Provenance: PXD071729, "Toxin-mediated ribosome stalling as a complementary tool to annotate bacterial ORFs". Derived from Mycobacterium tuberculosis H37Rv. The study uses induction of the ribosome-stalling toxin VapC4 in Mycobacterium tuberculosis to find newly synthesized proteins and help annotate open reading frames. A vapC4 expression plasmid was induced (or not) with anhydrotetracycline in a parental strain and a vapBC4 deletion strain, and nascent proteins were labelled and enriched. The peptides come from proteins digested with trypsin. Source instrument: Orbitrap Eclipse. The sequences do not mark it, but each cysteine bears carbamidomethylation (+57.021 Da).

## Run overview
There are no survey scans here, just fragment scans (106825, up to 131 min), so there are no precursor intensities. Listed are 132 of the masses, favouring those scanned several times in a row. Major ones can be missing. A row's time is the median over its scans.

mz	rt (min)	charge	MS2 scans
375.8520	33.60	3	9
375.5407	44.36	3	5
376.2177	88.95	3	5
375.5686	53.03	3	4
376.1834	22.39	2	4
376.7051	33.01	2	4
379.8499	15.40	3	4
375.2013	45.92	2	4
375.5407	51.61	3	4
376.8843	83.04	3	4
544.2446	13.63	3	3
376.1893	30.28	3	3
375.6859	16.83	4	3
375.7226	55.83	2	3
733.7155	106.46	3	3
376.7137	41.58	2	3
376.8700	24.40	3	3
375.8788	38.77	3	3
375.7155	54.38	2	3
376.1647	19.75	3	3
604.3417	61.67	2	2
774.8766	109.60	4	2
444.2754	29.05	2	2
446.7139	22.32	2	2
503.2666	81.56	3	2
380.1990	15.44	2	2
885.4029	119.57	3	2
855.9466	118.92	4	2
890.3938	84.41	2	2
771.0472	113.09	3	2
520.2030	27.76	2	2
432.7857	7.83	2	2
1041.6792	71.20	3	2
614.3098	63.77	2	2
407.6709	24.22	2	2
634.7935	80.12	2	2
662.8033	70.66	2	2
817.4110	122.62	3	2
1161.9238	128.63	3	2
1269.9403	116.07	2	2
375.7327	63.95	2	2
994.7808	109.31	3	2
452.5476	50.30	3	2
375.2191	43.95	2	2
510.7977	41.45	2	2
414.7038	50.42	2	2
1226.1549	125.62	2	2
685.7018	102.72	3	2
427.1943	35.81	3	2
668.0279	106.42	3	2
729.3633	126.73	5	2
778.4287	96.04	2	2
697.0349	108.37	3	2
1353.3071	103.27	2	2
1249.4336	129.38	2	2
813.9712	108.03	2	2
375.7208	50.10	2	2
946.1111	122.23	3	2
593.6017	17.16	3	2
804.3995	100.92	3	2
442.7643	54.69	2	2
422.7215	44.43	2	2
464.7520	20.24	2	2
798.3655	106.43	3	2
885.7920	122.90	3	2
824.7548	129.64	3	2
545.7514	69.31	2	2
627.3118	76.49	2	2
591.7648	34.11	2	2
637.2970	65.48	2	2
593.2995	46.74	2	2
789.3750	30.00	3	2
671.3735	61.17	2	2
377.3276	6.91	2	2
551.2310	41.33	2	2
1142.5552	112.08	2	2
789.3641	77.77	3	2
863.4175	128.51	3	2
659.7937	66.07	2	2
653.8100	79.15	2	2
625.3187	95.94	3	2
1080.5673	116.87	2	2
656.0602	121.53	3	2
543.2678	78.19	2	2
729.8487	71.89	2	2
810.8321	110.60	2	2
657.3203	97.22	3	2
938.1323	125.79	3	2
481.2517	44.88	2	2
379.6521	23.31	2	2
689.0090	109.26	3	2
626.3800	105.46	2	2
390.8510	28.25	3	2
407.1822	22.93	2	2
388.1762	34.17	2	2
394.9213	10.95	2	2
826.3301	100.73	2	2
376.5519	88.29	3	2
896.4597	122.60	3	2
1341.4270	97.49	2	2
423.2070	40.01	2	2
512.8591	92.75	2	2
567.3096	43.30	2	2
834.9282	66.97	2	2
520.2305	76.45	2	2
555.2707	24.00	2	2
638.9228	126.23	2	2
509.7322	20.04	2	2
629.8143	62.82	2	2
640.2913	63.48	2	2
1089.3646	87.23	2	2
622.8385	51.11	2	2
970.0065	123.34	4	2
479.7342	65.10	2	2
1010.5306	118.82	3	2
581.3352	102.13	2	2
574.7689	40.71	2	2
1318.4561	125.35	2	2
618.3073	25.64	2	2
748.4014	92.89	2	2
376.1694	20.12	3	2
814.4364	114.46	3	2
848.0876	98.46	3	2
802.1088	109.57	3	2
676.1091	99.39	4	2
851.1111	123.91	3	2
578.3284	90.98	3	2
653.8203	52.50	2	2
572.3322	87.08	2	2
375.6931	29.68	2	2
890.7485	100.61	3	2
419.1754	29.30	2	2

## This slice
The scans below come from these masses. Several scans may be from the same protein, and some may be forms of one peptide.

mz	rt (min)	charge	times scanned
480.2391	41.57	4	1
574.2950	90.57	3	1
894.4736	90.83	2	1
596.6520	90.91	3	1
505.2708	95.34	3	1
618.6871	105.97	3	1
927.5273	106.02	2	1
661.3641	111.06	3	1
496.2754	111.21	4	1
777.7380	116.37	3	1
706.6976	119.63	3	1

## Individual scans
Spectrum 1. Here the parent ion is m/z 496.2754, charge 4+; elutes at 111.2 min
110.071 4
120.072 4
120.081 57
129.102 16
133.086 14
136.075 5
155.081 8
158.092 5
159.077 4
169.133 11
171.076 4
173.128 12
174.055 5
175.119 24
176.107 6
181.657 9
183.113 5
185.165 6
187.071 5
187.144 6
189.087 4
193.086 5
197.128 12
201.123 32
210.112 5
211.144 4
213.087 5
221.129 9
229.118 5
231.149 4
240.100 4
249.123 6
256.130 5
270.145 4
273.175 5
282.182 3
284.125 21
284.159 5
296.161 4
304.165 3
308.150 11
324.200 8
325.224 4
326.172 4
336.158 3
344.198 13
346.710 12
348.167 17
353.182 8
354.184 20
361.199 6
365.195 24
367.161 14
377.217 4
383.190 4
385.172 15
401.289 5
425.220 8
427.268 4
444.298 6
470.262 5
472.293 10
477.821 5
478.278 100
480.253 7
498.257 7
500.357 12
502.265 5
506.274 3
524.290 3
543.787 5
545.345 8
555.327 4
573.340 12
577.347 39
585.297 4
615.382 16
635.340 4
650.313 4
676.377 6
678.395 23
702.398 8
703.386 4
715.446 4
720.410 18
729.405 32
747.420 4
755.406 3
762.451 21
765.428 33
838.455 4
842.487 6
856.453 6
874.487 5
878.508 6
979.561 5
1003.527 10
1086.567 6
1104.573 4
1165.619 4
Interpreted peaks: y1 +R 175.119, y2 +W[Trp->Kynurenin] 365.195, y3 +I 478.278, y4 +V 577.347, y5 +T 678.395, y6 +S 765.428, y7 +L 878.508, y8 +T 979.561, y10 +GE 1165.619, b2 +FT 249.123, b3 +K 377.217, b5 +PV 573.340, b6 +F 720.410, b8 +PG 874.487, b9 +E 1003.527, b9++ 502.265, b10 +T 1104.573, y1-NH3 158.092, y2-NH3 348.167, y6-H2O 747.420, b5-H2O 555.327, b6-H2O 702.398, b6-NH3 703.386, b10-H2O 1086.567, b10-H2O++ 543.787, a2 221.129, a5 545.345, PG internal 155.081, GE-CO internal 159.077, PV-CO internal 169.133, ST-H2O internal 171.076, LS-CO internal 173.128, LS-H2O internal 183.113, GE internal 187.071, ST internal 189.087, PV internal 197.128, LS internal 201.123, PGE internal 284.125, IW[Trp->Kynurenin] internal 304.165, KPV internal 325.224, PVF internal 344.198, PGET internal 385.172, KPVF internal 472.293, PGETL internal 498.257, immonium F 120.081
Peptide call: FTKPVFPGETLSTVIW[Trp->Kynurenin]R
Probability correct: 90%
Protein: 3-hydroxyacyl-thioester dehydratase Y (htdY, I6YBZ8)

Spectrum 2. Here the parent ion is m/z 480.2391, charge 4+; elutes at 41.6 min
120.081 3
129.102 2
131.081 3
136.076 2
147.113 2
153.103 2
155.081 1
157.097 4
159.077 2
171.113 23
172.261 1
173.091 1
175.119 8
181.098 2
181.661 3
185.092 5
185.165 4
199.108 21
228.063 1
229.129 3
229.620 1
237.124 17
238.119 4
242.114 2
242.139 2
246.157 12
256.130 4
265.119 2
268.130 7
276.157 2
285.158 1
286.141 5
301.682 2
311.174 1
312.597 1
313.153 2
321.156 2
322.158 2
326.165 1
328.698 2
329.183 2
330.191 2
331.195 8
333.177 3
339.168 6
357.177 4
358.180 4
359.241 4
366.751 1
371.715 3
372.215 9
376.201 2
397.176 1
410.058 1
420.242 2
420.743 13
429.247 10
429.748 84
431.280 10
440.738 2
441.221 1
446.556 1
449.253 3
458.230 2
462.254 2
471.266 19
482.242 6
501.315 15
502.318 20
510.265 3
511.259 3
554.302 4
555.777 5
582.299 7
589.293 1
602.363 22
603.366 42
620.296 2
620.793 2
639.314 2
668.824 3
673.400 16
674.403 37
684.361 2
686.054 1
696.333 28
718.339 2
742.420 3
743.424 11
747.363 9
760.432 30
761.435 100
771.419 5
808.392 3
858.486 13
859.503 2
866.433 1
Interpreted peaks: y1 +R 175.119, y2 +A 246.157, y3++ +D 181.098, y4 +P 458.230, y4++ 229.620, y6++ +RH 376.201, y7 +D 866.433, y8++ +P 482.242, y9++ +F 555.777, y10++ +E 620.296, y11++ +P 668.824, b5 511.259, b5++ 256.130, b6 +A 582.299, b8 +PE 808.392, y2-NH3 229.129, a2 159.077, a6 554.302, immonium F 120.081, y10++ M+1 620.793
Peptide call: GERPAAPEFPDRHPDAR
Probability correct: 90%
Protein: 3-hydroxyacyl-thioester dehydratase Y (htdY, I6YBZ8)
Another precursor seems to contribute: TPSATAALAR (2+, m/z 479.77): b2 199.108, b3 286.141, b4 357.177, y3 359.241, y5 501.315, y6 602.363, y7 673.400, y8 760.432

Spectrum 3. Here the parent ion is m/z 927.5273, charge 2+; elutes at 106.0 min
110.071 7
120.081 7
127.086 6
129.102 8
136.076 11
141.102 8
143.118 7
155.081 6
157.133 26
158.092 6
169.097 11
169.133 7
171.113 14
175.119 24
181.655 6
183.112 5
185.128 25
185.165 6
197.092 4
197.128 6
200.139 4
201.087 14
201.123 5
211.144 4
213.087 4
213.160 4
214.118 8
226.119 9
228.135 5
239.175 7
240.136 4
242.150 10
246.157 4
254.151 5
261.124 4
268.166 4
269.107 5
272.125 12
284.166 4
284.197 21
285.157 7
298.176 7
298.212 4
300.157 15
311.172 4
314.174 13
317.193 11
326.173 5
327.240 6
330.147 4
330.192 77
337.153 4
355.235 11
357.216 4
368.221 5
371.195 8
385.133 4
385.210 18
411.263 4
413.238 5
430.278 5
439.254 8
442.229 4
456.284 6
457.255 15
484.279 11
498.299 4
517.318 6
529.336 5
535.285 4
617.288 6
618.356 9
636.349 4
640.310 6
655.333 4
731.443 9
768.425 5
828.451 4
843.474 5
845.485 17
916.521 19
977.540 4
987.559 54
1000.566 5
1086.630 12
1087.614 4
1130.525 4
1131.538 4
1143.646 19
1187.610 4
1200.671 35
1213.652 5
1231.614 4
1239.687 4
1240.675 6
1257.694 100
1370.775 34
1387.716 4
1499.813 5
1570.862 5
Interpreted peaks: y1 +R 175.119, y2 +A 246.157, y3 +A 317.193, y4 +I 430.278, y6 +TS 618.356, y7 +I 731.443, y8 +N 845.485, y9 +A 916.521, y10 +A 987.559, y11 +V 1086.630, y12 +G 1143.646, y13 +G 1200.671, y14 +G 1257.694, y15 +L 1370.775, y16 +E 1499.813, y17 +A 1570.862, b2 +AL 185.128, b3 +V 284.197, b4 +A 355.235, b5 +E 484.279, b9 768.425, y1-NH3 158.092, y8-NH3 828.451, y14-H2O 1239.687, y14-NH3 1240.675, a2 157.133, a4 327.240, a5 456.284, VA-CO internal 143.118, VA internal 171.113, SI-H2O internal 183.112, LV-CO internal 185.165, NI-CO internal 200.139, AE internal 201.087, SI internal 201.123, LV internal 213.160, GGV internal 214.118, NI internal 228.135, VAA internal 242.150, LGGG internal 285.157, VAE internal 300.157, AEL internal 314.174, AELG internal 371.195, LVAE internal 413.238
Peptide call: ALVAELGGGVAANITSIAAR
Probability correct: 99%
Protein: 3-hydroxyacyl-thioester dehydratase Y (htdY, I6YBZ8)

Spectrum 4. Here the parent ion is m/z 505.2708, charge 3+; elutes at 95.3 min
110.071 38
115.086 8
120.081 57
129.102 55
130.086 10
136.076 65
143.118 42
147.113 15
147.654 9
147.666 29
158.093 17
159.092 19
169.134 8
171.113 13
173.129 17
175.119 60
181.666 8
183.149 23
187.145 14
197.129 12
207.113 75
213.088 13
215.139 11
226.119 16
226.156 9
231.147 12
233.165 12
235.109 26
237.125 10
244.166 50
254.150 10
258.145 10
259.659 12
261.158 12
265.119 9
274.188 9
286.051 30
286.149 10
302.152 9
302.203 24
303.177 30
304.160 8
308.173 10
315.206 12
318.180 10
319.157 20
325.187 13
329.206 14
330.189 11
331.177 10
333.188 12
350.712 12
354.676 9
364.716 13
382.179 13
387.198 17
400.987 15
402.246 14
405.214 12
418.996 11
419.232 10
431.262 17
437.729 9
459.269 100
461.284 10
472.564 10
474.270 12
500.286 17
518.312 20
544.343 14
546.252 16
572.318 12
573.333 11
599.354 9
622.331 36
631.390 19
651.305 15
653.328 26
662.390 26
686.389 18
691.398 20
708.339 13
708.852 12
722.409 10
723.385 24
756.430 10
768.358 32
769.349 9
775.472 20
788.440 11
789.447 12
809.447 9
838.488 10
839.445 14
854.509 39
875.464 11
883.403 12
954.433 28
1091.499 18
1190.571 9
Interpreted peaks: y1 +R 175.119, y3 +AG 303.177, y4 +V 402.246, y5 +G 459.269, y6 +Y 622.331, y7 +T 723.385, y8 +C 883.403, y11 +HGL 1190.571, b4 461.284, b4++ 231.147, b5 +G 518.312, b5++ 259.659, b6 +L 631.390, y1-NH3 158.093, y3-NH3 286.149, b8-H2O++ 437.729, a2 183.149, LHG internal 308.173, immonium H 110.071, immonium Y 136.076
Peptide call: PILHGLCTYGVAGR
Probability correct: 99%
Protein: 3-hydroxyacyl-thioester dehydratase Y (htdY, I6YBZ8)

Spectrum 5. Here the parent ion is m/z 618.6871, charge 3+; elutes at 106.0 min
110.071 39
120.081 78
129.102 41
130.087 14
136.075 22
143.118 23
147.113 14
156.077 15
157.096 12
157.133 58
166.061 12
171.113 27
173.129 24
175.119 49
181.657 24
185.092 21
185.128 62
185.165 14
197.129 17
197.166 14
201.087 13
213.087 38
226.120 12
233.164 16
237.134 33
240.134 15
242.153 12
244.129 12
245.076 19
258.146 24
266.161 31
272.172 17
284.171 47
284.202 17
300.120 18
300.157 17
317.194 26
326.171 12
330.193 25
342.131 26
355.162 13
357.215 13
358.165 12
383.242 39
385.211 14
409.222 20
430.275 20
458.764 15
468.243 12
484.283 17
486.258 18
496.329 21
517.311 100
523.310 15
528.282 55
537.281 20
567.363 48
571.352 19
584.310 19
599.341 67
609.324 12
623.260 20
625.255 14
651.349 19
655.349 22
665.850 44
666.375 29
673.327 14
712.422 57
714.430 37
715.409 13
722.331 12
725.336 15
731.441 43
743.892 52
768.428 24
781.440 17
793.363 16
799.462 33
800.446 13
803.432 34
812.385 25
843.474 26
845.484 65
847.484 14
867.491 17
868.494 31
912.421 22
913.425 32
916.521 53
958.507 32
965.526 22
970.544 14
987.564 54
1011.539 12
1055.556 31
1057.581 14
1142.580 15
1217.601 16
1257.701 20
Same neutral mass as scan 3, at another charge and at about the same time. The peaks in common include that scan's y1, y3, y4, y7, y8, y9, y10 and y14.
Interpreted peaks: y1 +R 175.119, y3 +AA 317.194, y4 +I 430.275, y5 +S 517.311, y7 +IT 731.441, y8 +N 845.484, y9 +A 916.521, y9++ 458.764, y10 +A 987.564, y14 1257.701, b2 +AL 185.128, b3 +V 284.202, b5 +AE 484.283, b9 768.428, b10 +V 867.491, y7-H2O++ 357.215, y10-NH3 970.544, a2 157.133, VAE internal 300.157
Peptide call: ALVAELGGGVAANITSIAAR
Probability correct: 99%
Protein: 3-hydroxyacyl-thioester dehydratase Y (htdY, I6YBZ8)
Another precursor seems to contribute: KDELLLSPDEFAIVHK (3+, m/z 618.67): y1 147.113, b2 244.129, y2 284.171, y3 383.242, b4 486.258, y5 567.363, b5 599.341, b6 712.422, y6 714.430, b7 799.462, y7 843.474, y8 958.507, b9 1011.539, y9 1055.556, y10 1142.580

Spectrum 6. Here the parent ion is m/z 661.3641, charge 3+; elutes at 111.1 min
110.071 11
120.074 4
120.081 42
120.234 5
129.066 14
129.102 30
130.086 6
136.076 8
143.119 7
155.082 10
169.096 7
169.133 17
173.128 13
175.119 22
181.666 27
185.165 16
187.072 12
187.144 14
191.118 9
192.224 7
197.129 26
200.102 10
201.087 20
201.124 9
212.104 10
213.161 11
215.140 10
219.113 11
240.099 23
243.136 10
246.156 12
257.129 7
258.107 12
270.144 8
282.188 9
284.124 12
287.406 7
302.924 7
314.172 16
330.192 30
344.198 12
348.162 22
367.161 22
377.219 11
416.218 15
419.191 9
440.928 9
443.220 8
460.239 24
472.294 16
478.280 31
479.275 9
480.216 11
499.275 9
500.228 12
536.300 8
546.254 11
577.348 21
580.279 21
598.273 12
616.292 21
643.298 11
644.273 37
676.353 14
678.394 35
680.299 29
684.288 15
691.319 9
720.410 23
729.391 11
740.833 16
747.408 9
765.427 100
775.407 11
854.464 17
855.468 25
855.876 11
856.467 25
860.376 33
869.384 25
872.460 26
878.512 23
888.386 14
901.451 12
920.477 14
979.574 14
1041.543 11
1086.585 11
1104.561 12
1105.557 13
Same neutral mass as scan 1, in a different charge state and at about the same time. Recurring here: scan 1's b3, b6, y1, y3, y4, y5, y6 and y7.
Interpreted peaks: y1 +R 175.119, y3 +IW[Trp->Kynurenin] 478.280, y4 +V 577.348, y5 +T 678.394, y6 +S 765.427, y7 +L 878.512, b3 +FTK 377.219, b6 +PVF 720.410, b8-H2O 856.467, PGE internal 284.124, PVF internal 344.198, KPVF internal 472.294, immonium F 120.081
Peptide call: FTKPVFPGETLSTVIW[Trp->Kynurenin]R
Probability correct: 90%
Protein: 3-hydroxyacyl-thioester dehydratase Y (htdY, I6YBZ8)

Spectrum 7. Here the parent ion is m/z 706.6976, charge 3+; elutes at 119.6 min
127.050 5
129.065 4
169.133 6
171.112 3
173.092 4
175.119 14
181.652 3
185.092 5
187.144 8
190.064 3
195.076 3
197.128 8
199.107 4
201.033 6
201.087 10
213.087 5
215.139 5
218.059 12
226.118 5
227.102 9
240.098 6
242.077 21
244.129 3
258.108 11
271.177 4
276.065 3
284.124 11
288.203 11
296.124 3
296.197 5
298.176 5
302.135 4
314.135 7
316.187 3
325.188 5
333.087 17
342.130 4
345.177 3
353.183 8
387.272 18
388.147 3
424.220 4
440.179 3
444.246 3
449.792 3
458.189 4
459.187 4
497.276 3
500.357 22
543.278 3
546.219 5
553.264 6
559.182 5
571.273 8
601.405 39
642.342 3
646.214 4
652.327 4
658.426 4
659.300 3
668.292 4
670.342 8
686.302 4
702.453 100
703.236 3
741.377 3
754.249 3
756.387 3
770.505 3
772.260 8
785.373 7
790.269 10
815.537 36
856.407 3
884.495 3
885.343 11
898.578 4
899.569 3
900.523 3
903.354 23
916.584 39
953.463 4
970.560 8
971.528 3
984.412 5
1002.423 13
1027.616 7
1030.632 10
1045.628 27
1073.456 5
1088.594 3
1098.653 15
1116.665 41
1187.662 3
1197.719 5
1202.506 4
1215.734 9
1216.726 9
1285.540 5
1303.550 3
Interpreted peaks: y1 +R 175.119, y2 +L 288.203, y3 +V 387.272, y4 +L 500.357, y5 +T 601.405, y6 +T 702.453, y7 +L 815.537, y8 +T 916.584, y9 +E 1045.628, y10 +A 1116.665, y11 +V 1215.734, b2 +GC 218.059, b3 +D 333.087, b5 +PE 559.182, b6 +S 646.214, b7 +G 703.236, b8 +S 790.269, b9 +L 903.354, b10 +V 1002.423, b11 +A 1073.456, b12 +E 1202.506, b13 +T 1303.550, y2-NH3 271.177, y8-H2O 898.578, y8-H2O++ 449.792, y9-H2O 1027.616, y10-H2O 1098.653, y11-H2O 1197.719, y17-H2O++ 884.495, b8-H2O 772.260, b9-H2O 885.343, b10-H2O 984.412, b13-H2O 1285.540, a2 190.064, VA internal 171.112, AE-CO internal 173.092, DP-CO internal 185.092, TL-CO internal 187.144, TL-H2O internal 197.128, PE-CO internal 199.107, AE internal 201.087, DP internal 213.087, TL internal 215.139, PE internal 227.102, CD internal 276.065, AET-H2O internal 284.124, PES-H2O internal 296.124, TLT-H2O internal 298.176, AET internal 302.135, PES internal 314.135, TLT internal 316.187, DPE internal 342.130, SGSL internal 345.177, PESGS internal 458.189, PESGSL internal 571.273
Peptide call: GCDPESGSLVAETLTTLVLR
Probability correct: 99%
Protein: 3-hydroxyacyl-thioester dehydratase Y (htdY, I6YBZ8)

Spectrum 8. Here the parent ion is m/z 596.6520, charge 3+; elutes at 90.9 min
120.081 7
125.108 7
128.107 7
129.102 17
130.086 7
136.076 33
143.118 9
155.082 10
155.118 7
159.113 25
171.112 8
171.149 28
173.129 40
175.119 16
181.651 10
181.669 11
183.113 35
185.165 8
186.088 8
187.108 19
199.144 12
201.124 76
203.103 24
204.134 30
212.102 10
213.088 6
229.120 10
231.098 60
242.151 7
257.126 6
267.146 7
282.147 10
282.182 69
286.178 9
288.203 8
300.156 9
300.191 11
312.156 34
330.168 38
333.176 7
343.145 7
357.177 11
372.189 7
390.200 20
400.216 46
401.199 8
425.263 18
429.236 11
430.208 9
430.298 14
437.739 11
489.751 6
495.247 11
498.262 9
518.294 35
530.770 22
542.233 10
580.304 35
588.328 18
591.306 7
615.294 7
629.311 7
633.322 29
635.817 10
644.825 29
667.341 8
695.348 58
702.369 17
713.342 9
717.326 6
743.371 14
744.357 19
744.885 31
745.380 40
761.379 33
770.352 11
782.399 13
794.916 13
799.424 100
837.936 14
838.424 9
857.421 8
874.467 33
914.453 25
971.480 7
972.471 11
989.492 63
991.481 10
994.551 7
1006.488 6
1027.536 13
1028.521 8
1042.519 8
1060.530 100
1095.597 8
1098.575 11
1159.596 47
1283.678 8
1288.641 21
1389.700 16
Interpreted peaks: y2 +GK 204.134, y3 +E 333.176, y4 +G 390.200, y5 +K 518.294, y6 +D 633.322, y7 +Q 761.379, y8 +I 874.467, y8++ 437.739, y9 +D 989.492, y9++ 495.247, y10 +A 1060.530, y10++ 530.770, y11 +V 1159.596, y11++ 580.304, y12 +E 1288.641, y12++ 644.825, y13 +T 1389.700, y13++ 695.348, y14++ +V 744.885, y16++ +SV 837.936, b2 +LS 201.124, b3 +V 300.191, y1-H2O 129.102, y1-NH3 130.086, y2-NH3 187.108, y4-H2O 372.189, y7-H2O 743.371, y7-NH3 744.357, y9-H2O 971.480, y9-NH3 972.471, y10-H2O 1042.519, y12-H2O++ 635.817, b2-H2O 183.113, b3-H2O 282.182, a2 173.129, VA-CO internal 143.118, VA internal 171.112, VV-CO internal 171.149, VV internal 199.144, TE-CO internal 203.103, TE-H2O internal 213.088, EV internal 229.120, TE internal 231.098, IQ internal 242.151, EVA-H2O internal 282.147, SVV internal 286.178, EVA internal 300.156, VTE-H2O internal 312.156, VTE internal 330.168, DIQ internal 357.177, VVTE internal 429.236, y14++ M+1 745.380
Peptide call: LSVVTEVADIQDKGEGK
Probability correct: 99%
Protein: 3-hydroxyacyl-thioester dehydratase Y (htdY, I6YBZ8)
Another precursor seems to contribute: YGPGMGQALDPNYHLR (3+, m/z 596.96): y1 175.119, y2 288.203, y3 425.263, y4 588.328, y5 702.369, y6 799.424, y7 914.453, y8 1027.536, y9 1098.575

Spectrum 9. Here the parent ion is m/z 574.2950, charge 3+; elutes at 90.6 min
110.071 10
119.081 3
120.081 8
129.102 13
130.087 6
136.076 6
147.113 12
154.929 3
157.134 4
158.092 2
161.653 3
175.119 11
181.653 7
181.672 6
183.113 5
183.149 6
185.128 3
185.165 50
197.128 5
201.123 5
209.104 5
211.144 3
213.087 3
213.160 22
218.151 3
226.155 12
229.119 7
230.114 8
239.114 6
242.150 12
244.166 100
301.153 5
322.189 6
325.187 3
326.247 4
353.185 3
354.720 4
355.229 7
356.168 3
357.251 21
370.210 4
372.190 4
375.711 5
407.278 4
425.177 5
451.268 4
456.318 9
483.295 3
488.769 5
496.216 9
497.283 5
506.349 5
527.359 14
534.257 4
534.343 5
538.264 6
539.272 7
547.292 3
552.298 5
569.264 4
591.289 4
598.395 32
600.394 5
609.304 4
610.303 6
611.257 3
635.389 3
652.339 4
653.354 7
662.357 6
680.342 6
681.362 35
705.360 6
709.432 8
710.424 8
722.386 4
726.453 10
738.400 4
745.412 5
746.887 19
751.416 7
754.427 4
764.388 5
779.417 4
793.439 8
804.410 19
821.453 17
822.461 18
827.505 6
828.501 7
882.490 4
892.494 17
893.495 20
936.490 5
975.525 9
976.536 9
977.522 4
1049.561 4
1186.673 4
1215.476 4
Interpreted peaks: y1 +R 175.119, y3 +IY 451.268, y5 +AL 635.389, y11++ 681.362, y12++ +M 746.887, b2 +ID 229.119, y1-NH3 158.092, a2 201.123, immonium Y 136.076
Peptide call: IDMPTREDQALIYR
Probability correct: 90%
Protein: 3-hydroxyacyl-thioester dehydratase Y (htdY, I6YBZ8)
Another precursor seems to contribute: VLLAHTDAATQAAVLPK (3+, m/z 573.67): y1 147.113, b2 213.160, y2 244.166, b3 326.247, y3 357.251, y4 456.318, y5 527.359, b5 534.343, y6 598.395, y7 726.453, b8 821.453, y8 827.505, b9 892.494

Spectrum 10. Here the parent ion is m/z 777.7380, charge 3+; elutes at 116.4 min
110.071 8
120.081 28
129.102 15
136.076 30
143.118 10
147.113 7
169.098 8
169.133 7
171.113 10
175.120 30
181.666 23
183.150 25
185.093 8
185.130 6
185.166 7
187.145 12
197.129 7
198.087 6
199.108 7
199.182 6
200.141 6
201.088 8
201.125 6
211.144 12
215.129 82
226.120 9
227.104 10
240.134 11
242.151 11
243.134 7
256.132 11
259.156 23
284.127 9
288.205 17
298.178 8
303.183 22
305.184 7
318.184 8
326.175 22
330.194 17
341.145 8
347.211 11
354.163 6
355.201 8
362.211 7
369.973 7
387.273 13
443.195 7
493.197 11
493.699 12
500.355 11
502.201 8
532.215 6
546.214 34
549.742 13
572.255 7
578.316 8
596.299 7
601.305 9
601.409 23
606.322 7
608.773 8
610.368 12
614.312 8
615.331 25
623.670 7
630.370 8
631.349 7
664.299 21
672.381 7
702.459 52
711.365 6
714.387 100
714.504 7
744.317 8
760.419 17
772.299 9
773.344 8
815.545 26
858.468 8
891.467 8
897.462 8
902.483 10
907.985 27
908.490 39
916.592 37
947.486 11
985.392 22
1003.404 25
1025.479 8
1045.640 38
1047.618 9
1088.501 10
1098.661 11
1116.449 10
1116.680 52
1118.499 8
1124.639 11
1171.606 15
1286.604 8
Relative to scan 7, this peptide measures about 213.12 Da heavier. The peaks in common include scan 7's y3, y4, y5, y6, y7, y8, y9 and y10. Shifted by that mass: that scan's b3 to 546.214 (b5 here), b5 to 772.299 (b7 here), b8 to 1003.404 (b10 here), b11 to 1286.604 (b13 here).
Interpreted peaks: y1 +R 175.120, y2 +L 288.205, y3 +V 387.273, y4 +L 500.355, y5 +T 601.409, y6 +T 702.459, y7 +L 815.545, y8 +T 916.592, y9 +E 1045.640, y10 +A 1116.680, b5 546.214, b7 +PE 772.299, b10 +SGS 1003.404, b10++ 502.201, b13 +LVA 1286.604, y10-H2O 1098.661, b10-H2O 985.392, b10-H2O++ 493.197, b10-NH3++ 493.699, b11-H2O++ 549.742, a7 744.317
Peptide call: GRGCDPESGSLVAETLTTLVLR
Probability correct: 99%
Protein: 3-hydroxyacyl-thioester dehydratase Y (htdY, I6YBZ8)

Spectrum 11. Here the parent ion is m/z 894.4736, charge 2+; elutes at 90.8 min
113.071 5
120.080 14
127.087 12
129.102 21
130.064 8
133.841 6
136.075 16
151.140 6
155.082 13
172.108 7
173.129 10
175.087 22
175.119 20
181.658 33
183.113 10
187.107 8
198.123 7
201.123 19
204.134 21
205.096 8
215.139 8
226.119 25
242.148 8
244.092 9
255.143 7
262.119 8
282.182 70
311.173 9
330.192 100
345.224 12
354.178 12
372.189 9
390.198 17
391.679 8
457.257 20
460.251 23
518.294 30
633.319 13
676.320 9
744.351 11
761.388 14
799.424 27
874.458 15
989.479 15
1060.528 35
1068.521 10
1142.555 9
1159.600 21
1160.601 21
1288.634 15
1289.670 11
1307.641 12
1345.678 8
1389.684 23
The same neutral mass as scan 8, in a different charge state and at about the same time. The peaks in common include scan 8's y5, y6, y8, y9, y10, y11, y12 and y13.
Interpreted peaks: y2 +GK 204.134, y4 +GE 390.198, y5 +K 518.294, y6 +D 633.319, y8 +IQ 874.458, y9 +D 989.479, y10 +A 1060.528, y11 +V 1159.600, y12 +E 1288.634, y13 +T 1389.684, b2 +LS 201.123, y1-H2O 129.102, y2-NH3 187.107, y4-H2O 372.189, y7-NH3 744.351, y11-NH3 1142.555, b2-H2O 183.113, b3-H2O 282.182, a2 173.129, IQ internal 242.148, QD internal 244.092, y11 M+1 1160.601
Peptide call: LSVVTEVADIQDKGEGK
Probability correct: 99%
Protein: 3-hydroxyacyl-thioester dehydratase Y (htdY, I6YBZ8)

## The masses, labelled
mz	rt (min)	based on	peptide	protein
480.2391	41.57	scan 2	GERPAAPEFPDRHPDAR	htdY
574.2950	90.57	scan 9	IDMPTREDQALIYR	htdY
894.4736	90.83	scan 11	LSVVTEVADIQDKGEGK	htdY
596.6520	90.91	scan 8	LSVVTEVADIQDKGEGK	htdY
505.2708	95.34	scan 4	PILHGLCTYGVAGR	htdY
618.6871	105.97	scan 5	ALVAELGGGVAANITSIAAR	htdY
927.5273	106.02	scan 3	ALVAELGGGVAANITSIAAR	htdY
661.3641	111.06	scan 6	FTKPVFPGETLSTVIW[Trp->Kynurenin]R	htdY
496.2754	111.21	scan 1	FTKPVFPGETLSTVIW[Trp->Kynurenin]R	htdY
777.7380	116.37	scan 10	GRGCDPESGSLVAETLTTLVLR	htdY
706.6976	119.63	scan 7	GCDPESGSLVAETLTTLVLR	htdY

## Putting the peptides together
- Scans 1, 2, 3, 4, 5, 6, 7, 8, 9, 10 and 11: 8 peptides of 3-hydroxyacyl-thioester dehydratase Y (htdY, I6YBZ8). These scans cover residues 97-113, 121-142, 152-182 and 206-256 of its 290 residues.